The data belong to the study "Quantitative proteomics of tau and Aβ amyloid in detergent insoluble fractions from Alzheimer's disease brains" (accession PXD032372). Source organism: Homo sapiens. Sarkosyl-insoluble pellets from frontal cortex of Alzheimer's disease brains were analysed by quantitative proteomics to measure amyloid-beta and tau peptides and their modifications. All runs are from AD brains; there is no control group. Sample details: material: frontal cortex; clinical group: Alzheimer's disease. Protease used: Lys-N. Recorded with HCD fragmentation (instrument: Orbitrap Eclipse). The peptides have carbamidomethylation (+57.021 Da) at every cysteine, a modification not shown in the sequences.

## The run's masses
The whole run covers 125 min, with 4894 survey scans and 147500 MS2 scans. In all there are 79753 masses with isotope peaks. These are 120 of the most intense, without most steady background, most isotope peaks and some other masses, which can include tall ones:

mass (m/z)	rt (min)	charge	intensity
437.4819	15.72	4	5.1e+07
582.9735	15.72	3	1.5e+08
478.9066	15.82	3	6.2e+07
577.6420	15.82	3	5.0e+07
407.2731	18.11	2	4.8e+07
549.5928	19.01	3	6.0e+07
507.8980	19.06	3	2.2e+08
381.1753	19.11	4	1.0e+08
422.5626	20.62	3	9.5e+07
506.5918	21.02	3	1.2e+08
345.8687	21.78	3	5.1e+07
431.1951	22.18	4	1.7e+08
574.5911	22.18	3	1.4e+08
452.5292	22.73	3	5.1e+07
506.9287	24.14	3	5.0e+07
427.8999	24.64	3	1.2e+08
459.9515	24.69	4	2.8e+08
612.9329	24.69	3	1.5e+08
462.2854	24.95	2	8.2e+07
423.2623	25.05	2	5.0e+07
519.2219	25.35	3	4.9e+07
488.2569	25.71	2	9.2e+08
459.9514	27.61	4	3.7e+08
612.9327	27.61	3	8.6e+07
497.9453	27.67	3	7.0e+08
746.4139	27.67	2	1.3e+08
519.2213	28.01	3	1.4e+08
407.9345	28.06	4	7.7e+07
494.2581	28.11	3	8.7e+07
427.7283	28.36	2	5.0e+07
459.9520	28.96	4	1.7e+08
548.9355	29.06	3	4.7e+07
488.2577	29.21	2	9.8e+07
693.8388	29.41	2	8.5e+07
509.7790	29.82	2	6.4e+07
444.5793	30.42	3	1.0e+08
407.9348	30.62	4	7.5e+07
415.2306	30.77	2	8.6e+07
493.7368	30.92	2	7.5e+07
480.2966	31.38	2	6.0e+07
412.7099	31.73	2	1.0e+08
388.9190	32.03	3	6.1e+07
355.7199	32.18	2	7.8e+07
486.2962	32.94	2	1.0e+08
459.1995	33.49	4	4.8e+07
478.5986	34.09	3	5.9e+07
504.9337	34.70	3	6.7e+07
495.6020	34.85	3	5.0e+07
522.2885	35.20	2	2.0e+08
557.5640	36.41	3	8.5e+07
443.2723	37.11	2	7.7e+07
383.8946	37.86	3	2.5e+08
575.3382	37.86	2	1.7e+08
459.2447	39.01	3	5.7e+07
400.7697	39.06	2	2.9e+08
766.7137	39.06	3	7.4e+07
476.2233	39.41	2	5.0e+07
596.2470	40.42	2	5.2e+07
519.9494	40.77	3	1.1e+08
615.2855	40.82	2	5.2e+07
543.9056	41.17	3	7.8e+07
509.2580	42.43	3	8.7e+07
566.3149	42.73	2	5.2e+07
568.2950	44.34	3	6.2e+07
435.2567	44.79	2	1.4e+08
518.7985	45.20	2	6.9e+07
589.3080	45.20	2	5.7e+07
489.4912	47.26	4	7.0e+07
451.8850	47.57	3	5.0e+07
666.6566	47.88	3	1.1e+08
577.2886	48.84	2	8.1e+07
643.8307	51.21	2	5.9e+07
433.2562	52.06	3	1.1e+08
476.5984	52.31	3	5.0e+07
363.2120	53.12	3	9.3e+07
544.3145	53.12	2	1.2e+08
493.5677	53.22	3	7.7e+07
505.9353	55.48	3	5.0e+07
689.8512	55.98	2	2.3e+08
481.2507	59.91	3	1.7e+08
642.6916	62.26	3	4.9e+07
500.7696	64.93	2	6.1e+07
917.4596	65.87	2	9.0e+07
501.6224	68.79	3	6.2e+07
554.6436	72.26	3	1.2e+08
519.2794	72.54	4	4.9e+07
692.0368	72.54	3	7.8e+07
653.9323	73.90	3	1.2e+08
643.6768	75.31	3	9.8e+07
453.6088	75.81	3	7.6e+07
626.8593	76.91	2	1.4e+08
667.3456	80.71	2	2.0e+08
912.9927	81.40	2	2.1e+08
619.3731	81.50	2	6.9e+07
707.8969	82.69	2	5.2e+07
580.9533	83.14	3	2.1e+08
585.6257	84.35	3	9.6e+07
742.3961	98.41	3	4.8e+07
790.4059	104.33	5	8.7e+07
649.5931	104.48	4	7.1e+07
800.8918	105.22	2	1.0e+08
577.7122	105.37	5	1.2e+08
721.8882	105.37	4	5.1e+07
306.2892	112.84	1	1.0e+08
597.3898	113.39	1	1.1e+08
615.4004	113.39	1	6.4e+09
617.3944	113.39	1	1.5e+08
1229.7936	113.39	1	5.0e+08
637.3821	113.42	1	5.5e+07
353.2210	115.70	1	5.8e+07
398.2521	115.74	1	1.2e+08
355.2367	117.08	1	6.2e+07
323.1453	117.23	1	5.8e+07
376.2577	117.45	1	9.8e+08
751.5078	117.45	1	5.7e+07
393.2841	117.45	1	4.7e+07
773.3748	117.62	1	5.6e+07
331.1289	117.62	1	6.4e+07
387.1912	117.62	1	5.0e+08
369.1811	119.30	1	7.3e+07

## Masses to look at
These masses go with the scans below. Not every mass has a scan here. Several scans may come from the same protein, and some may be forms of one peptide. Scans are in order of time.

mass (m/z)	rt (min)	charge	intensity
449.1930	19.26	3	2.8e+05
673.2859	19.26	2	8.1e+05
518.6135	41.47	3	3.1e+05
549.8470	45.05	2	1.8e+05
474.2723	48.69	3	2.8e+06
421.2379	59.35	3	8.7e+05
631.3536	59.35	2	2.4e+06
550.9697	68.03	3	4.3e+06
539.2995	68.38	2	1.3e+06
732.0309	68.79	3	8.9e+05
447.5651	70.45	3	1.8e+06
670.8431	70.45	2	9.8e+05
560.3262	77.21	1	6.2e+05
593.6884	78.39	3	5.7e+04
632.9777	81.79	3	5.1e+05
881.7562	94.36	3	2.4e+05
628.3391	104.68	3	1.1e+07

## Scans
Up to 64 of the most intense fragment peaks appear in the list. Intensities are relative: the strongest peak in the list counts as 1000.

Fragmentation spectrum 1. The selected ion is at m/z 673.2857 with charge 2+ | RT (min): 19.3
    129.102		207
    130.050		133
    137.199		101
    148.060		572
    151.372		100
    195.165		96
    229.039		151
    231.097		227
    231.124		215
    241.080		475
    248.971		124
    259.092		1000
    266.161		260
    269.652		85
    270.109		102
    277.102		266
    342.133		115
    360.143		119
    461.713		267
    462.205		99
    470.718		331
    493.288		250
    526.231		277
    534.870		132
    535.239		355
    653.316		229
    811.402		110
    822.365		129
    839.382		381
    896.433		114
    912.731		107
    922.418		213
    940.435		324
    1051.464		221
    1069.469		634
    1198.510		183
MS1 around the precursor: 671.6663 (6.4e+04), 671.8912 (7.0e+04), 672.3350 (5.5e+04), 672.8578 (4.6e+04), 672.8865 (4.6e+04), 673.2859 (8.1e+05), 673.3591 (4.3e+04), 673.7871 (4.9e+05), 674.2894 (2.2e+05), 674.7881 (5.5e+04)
First choice: KHNLCGETEEE [0.99]
Assigned peaks:
y2-H2O	259.09
b9	1069.47
y1	148.06
b7	839.38
b9++	535.24
b8++	470.72
b8	940.44
b9-H2O++	526.23
b8-H2O++	461.71
y2	277.10
b2	266.16
b4	493.29
b5	653.32
internal ET	231.10
b9-H2O	1051.46
b8-H2O	922.42
b10	1198.51
y1-H2O	130.05
b8-NH3++	462.21

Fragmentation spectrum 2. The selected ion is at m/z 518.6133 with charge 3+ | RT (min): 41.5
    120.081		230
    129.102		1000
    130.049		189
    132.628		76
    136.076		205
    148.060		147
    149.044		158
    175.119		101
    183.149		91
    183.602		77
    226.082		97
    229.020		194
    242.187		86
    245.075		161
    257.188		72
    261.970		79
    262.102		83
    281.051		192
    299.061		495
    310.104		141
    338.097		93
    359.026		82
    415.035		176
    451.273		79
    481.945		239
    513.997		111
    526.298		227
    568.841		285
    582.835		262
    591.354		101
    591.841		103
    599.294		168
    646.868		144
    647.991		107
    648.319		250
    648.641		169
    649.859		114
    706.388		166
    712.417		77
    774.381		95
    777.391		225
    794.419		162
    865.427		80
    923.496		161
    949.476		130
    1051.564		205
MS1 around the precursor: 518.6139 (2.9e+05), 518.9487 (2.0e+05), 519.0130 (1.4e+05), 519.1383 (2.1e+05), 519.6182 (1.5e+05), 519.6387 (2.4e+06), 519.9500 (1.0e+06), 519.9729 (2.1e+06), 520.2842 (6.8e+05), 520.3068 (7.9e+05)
First choice: KIVEVGPRDGLQNE [0.90]
Assigned peaks:
b11++	582.84
y12-NH3++	648.32
b10++	526.30
y1-H2O	130.05
y2-NH3	245.08
y1	148.06
b12++	646.87
b2	242.19
y2	262.10

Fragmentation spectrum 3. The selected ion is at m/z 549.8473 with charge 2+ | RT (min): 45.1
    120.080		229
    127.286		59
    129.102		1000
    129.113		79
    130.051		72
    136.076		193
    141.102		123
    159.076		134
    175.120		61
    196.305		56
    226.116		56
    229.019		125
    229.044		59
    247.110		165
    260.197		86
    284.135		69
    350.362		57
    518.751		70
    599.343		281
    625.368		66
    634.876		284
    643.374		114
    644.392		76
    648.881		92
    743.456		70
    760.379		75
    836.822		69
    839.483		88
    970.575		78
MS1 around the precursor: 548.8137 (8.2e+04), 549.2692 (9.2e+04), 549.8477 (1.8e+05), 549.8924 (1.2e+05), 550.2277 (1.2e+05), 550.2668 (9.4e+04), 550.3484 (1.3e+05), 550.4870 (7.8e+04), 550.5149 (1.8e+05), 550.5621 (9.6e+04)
First choice: KNIVSTPVKI [0.99]
Assigned peaks:
b6	643.37
b8	839.48
y2	260.20
y9	970.58
y6	644.39
y7	743.46
b6-H2O	625.37
b2-NH3	226.12

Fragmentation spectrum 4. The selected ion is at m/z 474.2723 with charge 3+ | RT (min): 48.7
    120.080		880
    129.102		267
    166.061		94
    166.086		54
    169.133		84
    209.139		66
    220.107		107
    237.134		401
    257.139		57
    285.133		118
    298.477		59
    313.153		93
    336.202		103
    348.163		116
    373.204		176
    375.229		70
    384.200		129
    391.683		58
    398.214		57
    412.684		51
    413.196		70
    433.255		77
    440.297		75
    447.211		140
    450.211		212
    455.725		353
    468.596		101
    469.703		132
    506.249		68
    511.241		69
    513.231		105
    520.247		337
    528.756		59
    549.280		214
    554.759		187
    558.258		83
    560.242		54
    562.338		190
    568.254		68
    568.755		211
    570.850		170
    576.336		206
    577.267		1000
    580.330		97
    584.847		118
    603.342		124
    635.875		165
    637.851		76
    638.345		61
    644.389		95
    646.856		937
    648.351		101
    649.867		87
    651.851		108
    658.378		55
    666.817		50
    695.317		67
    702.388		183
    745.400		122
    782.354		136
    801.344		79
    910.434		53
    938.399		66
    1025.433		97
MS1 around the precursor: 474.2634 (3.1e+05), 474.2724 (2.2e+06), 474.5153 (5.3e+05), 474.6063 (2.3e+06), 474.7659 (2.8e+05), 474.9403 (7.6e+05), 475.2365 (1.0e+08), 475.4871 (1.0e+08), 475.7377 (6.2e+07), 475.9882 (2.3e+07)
First choice: KSSRFLPRPVFS [0.90]
Assigned peaks:
y11++	646.86
immonium F	120.08
b10-NH3++	576.34
y6	702.39
y10++	603.34
b10++	584.85
precursor-NH3+++	468.60
b11-NH3++	649.87
y11-H2O++	637.85
y11-NH3++	638.35
b11++	658.38

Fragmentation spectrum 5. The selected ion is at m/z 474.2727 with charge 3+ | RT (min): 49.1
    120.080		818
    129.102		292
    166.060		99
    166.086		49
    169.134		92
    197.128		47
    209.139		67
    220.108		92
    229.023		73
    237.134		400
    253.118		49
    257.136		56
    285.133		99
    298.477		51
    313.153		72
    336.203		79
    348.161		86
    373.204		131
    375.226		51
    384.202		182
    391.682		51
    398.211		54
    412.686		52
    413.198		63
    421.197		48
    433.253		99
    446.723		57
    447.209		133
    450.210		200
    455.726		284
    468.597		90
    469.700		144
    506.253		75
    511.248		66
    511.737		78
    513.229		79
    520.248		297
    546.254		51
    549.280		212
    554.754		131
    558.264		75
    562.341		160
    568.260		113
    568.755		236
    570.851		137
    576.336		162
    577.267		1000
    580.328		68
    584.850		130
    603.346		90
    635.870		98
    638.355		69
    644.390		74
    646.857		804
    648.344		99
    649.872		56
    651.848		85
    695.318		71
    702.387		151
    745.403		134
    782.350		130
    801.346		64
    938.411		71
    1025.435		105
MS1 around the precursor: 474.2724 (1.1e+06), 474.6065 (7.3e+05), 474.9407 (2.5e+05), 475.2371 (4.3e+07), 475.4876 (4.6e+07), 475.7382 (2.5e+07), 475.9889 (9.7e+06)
The same precursor as scan 4 and at about the same time. Shared peaks include scan 4's b10++, y6, y10++ and y11++.
First choice: KSSRFLPRPVFS [0.90]
Assigned peaks:
immonium F	120.08
y11++	646.86
b10-NH3++	576.34
y6	702.39
b10++	584.85
precursor-NH3+++	468.60
y10++	603.35
b11-NH3++	649.87
y2	253.12

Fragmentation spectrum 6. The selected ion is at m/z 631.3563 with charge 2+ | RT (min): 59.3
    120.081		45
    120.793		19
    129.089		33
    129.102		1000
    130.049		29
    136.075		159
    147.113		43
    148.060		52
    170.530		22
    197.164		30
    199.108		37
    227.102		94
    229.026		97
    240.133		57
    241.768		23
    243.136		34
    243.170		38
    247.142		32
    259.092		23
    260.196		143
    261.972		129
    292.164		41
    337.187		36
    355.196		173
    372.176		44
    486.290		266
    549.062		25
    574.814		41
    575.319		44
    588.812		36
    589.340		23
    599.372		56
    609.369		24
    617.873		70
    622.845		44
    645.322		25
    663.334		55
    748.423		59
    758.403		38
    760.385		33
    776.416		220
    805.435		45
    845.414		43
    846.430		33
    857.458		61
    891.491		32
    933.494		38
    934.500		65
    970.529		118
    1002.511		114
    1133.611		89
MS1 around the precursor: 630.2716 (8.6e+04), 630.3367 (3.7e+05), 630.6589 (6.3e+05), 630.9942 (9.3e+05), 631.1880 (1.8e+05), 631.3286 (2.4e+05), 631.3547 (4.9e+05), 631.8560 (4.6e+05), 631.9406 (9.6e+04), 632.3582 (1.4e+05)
First choice: KYLEELPEKL [0.99]
Assigned peaks:
y4	486.29
b6	776.42
internal PEK	355.20
immonium Y	136.08
y2	260.20
b8	1002.51
y9	1133.61
y7	857.46
a6	748.42
y5	599.37
b5	663.33
precursor-NH3++	622.85
internal LEE	372.18
b2	292.16
b6-H2O	758.40
y2-NH3	243.17
internal PEK-H2O	337.19
b5-H2O	645.32

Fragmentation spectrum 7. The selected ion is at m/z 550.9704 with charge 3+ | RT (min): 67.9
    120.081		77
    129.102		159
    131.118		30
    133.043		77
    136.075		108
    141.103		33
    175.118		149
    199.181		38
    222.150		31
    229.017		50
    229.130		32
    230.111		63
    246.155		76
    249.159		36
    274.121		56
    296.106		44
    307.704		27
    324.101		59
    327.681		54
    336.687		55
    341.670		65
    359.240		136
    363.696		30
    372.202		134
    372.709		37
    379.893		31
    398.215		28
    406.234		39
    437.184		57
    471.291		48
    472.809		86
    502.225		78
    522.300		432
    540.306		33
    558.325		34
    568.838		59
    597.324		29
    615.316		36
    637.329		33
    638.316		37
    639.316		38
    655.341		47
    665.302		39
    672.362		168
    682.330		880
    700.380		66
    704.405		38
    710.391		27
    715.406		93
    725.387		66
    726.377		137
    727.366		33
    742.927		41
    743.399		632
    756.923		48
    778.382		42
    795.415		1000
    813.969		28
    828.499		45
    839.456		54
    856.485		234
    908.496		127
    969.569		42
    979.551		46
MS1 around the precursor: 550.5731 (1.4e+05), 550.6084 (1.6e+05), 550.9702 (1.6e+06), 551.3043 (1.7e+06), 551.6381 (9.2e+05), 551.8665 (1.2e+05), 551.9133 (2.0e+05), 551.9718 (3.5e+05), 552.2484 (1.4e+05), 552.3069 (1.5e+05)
First choice: KITQSNAILCYIAR [0.99]
Assigned peaks:
y6	795.42
y5	682.33
b7	743.40
y4	522.30
b8	856.49
b6	672.36
y1	175.12
b7-NH3	726.38
y3	359.24
b7++	372.20
y7	908.50
immonium Y	136.08
a7	715.41
immonium C(cam)	133.04
y2	246.16
b7-H2O	725.39
y5++	341.67
internal TQ	230.11
internal CY	324.10
internal LCY	437.18
internal LC	274.12
b6++	336.69
b6-H2O++	327.68
b8-NH3	839.46
b4	471.29
b6-NH3	655.34
internal CY-CO	296.11
b9	969.57
y6-NH3	778.38
y5-NH3	665.30
b11-NH3++	638.32
b5	558.33
b5-H2O	540.31
y2-NH3	229.13
b7-NH3++	363.70
y6++	398.22

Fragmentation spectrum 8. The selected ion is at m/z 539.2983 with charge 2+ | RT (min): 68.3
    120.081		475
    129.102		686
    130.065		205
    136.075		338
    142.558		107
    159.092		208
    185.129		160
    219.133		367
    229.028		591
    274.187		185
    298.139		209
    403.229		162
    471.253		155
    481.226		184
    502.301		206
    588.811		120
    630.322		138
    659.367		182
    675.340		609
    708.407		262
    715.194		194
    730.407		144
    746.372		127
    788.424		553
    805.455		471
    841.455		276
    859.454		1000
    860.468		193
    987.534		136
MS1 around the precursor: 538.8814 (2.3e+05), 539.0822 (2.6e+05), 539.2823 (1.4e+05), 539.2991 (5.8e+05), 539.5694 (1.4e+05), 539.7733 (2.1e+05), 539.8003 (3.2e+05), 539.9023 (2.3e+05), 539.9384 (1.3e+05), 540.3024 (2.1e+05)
First choice: KTSATWLALS [0.85]; else another sequence or form [0.15]
Assigned peaks:
b8	859.45
b6	675.34
b7	788.42
y2	219.13
b8-H2O	841.46
immonium W	159.09
b5-H2O	471.25

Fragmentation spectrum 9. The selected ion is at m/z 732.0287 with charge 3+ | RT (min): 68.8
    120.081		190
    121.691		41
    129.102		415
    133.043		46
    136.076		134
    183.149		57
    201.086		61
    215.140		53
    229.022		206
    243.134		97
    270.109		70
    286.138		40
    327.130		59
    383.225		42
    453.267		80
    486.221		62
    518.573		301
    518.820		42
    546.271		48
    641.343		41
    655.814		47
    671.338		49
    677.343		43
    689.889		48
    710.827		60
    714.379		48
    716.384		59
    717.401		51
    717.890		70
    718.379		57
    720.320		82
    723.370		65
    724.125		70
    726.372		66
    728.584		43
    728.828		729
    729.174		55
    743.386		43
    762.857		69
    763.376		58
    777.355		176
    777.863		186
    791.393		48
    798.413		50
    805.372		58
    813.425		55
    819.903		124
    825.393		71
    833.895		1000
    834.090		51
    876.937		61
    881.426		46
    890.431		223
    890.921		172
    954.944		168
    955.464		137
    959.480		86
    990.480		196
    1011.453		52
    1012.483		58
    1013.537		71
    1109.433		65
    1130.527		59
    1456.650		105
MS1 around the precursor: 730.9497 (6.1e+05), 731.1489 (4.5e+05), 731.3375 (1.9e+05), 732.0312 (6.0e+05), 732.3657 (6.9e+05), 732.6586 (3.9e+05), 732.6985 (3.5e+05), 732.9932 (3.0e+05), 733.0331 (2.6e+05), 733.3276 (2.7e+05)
First choice: KASEAKEGEEAGPGDPLLEAVP [0.90]
Assigned peaks:
b17++	833.90
b15++	728.83
b18++	890.43
b20++	990.48
b16++ M+1	777.86
b16++	777.36
b15	1456.65
internal LE	243.13
b15-NH3++	720.32
internal PLLE	453.27
internal PGD	270.11
internal EA	201.09
internal GPGD	327.13
b11	1130.53
y2	215.14
b18-H2O++	881.43

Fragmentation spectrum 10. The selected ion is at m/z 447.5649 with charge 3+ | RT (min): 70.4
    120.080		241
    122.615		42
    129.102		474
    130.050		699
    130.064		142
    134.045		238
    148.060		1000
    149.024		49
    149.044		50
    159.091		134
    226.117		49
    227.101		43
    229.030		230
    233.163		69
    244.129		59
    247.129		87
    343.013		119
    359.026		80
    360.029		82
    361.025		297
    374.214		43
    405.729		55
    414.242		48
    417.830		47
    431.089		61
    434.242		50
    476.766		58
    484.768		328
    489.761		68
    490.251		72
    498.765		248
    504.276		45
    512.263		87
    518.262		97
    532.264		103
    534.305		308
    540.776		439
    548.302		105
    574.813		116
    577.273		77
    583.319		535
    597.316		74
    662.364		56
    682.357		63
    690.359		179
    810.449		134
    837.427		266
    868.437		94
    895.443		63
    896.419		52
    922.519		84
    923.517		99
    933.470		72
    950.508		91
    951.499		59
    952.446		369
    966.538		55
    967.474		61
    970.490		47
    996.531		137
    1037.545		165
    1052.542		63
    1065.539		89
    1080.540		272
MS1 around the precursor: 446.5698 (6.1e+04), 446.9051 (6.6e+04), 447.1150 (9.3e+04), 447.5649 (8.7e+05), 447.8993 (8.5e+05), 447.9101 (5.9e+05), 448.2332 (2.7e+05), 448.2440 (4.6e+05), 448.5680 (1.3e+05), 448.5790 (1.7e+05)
First choice: KDFISRFEGLE [0.99]
Assigned peaks:
y1	148.06
y1-H2O	130.05
b9++	540.78
b9	1080.54
immonium F	120.08
b9-NH3++	532.26
y8	950.51
b8++	512.26
b10++	597.32
y8-NH3	933.47
a9	1052.54
b2	244.13
b2-H2O	226.12
b4	504.28
b2-NH3	227.10
b6++	374.21

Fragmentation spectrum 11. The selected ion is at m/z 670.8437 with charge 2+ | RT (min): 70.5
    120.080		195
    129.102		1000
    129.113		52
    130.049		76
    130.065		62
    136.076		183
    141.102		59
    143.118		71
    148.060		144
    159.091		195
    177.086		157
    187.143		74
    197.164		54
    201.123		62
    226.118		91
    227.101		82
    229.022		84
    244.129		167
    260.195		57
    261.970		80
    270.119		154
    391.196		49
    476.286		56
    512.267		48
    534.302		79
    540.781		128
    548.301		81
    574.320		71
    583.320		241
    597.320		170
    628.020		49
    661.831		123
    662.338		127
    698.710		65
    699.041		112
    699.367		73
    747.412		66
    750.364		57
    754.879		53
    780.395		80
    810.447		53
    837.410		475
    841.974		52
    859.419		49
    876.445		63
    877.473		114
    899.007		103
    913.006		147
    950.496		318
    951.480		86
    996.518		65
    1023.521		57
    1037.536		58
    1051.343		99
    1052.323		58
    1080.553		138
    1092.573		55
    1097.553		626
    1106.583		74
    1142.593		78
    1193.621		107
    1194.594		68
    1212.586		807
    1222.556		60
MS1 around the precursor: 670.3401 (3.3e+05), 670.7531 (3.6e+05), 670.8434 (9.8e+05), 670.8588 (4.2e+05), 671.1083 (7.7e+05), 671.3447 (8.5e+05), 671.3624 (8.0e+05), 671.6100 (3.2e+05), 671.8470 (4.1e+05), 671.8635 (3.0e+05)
Same neutral mass as scan 10, at another charge and at about the same time. Shared peaks include that scan's b2, b8++, b9, b9++, b10++, y1 and y8.
First choice: KDFISRFEGLE [0.99]
Assigned peaks:
y10	1212.59
y9	1097.55
y7	837.41
y8	950.50
immonium F	120.08
b10++	597.32
b2	244.13
y1	148.06
b9	1080.55
b9++	540.78
precursor-NH3++	662.34
precursor-H2O++	661.83
b10	1193.62
b2-H2O	226.12
b2-NH3	227.10
y1-H2O	130.05
y10-H2O	1194.59
b6	747.41
internal IS	201.12
b8	1023.52
y6	750.36
immonium R	129.11
b3	391.20
b8++	512.27

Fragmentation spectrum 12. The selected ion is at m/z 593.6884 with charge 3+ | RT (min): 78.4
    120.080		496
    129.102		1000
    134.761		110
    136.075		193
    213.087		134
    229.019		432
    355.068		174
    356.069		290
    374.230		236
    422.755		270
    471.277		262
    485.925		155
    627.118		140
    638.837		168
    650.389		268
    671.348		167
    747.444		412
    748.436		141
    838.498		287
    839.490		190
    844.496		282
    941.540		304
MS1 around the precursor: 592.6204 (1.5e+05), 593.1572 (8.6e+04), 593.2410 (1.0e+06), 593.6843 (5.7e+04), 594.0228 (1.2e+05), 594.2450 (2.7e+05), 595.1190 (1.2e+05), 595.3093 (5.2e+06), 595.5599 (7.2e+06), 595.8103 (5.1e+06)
First choice: KTPELGIVPPPPIPRPA [0.90]
Assigned peaks:
y7	747.44
y9	941.54
b8	838.50
y8	844.50
y8++	422.76
y6	650.39
y9++	471.28
y7++	374.23

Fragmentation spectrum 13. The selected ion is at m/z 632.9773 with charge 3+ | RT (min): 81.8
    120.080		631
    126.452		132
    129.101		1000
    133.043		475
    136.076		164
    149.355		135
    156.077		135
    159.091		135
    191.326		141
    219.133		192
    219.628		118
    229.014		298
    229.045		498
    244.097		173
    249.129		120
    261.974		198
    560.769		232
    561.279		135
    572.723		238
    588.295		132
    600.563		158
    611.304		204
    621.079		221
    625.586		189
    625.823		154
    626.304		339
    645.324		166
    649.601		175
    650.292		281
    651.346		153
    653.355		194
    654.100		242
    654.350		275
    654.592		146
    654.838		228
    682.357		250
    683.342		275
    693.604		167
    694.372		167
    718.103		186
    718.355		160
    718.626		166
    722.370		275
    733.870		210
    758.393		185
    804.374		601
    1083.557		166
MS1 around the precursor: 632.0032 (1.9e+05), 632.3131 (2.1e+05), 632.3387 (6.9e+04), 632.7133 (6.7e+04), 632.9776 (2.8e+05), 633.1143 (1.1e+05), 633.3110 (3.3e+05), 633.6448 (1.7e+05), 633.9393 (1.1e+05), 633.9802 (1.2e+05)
First choice: KCFDVKDVQMLQDAIS [0.90]
Assigned peaks:
immonium F	120.08
b13++	804.37
immonium C(cam)	133.04
b5	650.29
b9++	560.77
y2	219.13

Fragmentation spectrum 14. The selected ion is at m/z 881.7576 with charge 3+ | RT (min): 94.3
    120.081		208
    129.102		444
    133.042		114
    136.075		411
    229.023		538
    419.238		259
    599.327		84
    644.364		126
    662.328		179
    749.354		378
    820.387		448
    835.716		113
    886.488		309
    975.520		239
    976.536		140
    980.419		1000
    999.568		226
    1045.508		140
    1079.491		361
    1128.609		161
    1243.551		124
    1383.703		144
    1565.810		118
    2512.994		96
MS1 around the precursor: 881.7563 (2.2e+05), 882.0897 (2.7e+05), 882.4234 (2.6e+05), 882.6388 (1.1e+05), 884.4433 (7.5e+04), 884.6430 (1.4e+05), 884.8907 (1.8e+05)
First choice: KVTSLDELLEGESYVCASNEPFR [0.90]
Assigned peaks:
y8	980.42
y7	820.39
immonium Y	136.08
y6	749.35
y9	1079.49
b8	886.49
y3	419.24
b9	999.57
immonium F	120.08
y5	662.33
b10	1128.61
b13-H2O	1383.70
b6	644.36
immonium C(cam)	133.04

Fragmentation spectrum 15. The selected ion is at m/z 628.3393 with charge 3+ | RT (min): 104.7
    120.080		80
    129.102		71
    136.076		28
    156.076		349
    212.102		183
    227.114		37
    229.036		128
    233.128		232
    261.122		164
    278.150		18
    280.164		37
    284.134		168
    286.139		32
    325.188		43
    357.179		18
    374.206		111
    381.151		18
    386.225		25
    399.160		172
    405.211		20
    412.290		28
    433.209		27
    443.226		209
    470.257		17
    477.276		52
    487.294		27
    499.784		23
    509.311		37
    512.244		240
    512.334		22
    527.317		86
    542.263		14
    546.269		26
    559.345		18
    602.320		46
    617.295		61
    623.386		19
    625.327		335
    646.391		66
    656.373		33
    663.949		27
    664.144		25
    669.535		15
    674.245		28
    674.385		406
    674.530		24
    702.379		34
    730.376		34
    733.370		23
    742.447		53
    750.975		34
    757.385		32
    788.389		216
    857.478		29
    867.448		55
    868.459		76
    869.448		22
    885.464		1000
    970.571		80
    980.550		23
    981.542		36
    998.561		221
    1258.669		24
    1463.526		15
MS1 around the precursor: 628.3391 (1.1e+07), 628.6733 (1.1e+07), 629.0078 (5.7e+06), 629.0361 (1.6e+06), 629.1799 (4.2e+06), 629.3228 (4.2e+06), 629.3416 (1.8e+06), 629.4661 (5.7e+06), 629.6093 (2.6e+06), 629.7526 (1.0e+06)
First choice: KLGLDFPNLPYLIDGAH [0.99]
Assigned peaks:
b6	674.39
y1	156.08
y6	625.33
y5	512.24
internal PY-CO	233.13
b9	998.56
y7	788.39
y8++	443.23
internal PN	212.10
y4	399.16
y3	284.13
internal PY	261.12
internal LPY	374.21
b5	527.32
a9	970.57
immonium F	120.08
b8-NH3	868.46
a6	646.39
internal PYLID	602.32
internal PNL	325.19
y2	227.11
b5-H2O	509.31
b9-NH3	981.54
b6-H2O	656.37
internal GLD	286.14
b4	412.29
immonium Y	136.08
internal GLDF	433.21
b7++	386.23
b11	1258.67
b9-H2O	980.55
b9++	499.78
y16-NH3++	869.45
y4-H2O	381.15

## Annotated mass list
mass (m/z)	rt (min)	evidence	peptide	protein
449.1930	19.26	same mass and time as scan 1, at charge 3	KHNLCGETEEE	GSTM1 (or a close relative)
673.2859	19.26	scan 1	KHNLCGETEEE	GSTM1 (or a close relative)
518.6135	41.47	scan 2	KIVEVGPRDGLQNE	HMGCL (or a close relative)
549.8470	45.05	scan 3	KNIVSTPVKI	HMGCL
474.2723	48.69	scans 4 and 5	KSSRFLPRPVFS	GSTM1
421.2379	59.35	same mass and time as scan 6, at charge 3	KYLEELPEKL	GSTM1 (or a close relative)
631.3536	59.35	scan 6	KYLEELPEKL	GSTM1 (or a close relative)
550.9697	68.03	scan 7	KITQSNAILCYIAR	GSTM1 (or a close relative)
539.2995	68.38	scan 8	KTSATWLALS	-
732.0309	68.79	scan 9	KASEAKEGEEAGPGDPLLEAVP	CDC37
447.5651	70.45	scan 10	KDFISRFEGLE	GSTM1 (or a close relative)
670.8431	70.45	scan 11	KDFISRFEGLE	GSTM1 (or a close relative)
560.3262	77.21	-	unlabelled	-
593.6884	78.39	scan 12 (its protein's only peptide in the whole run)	KTPELGIVPPPPIPRPA	DENND1A (rests on one peptide)
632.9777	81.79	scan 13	KCFDVKDVQMLQDAIS	CDC37
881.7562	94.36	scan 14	KVTSLDELLEGESYVCASNEPFR	DCLK2
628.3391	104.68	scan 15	KLGLDFPNLPYLIDGAH	GSTM1 (or a close relative)

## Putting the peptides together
- Scans 1, 4, 5, 6, 7, 10, 11 and 15: 6 peptides of Glutathione S-transferase Mu 1 (GSTM1, P09488). These scans cover residues 52-93, 126-135, 182-192 and 199-210 of its 218 residues. 5 of the peptides could also come from a close relative.
- Scans 2 and 3: 2 peptides of Hydroxymethylglutaryl-CoA lyase, mitochondrial (HMGCL, P35914). These scans cover residues 34-57 of its 325 residues. 1 of the peptides could also come from a close relative.
- Scans 9 and 13: 2 peptides of Hsp90 co-chaperone Cdc37 (CDC37, Q16543). These scans cover residues 307-322 and 347-368 of its 378 residues.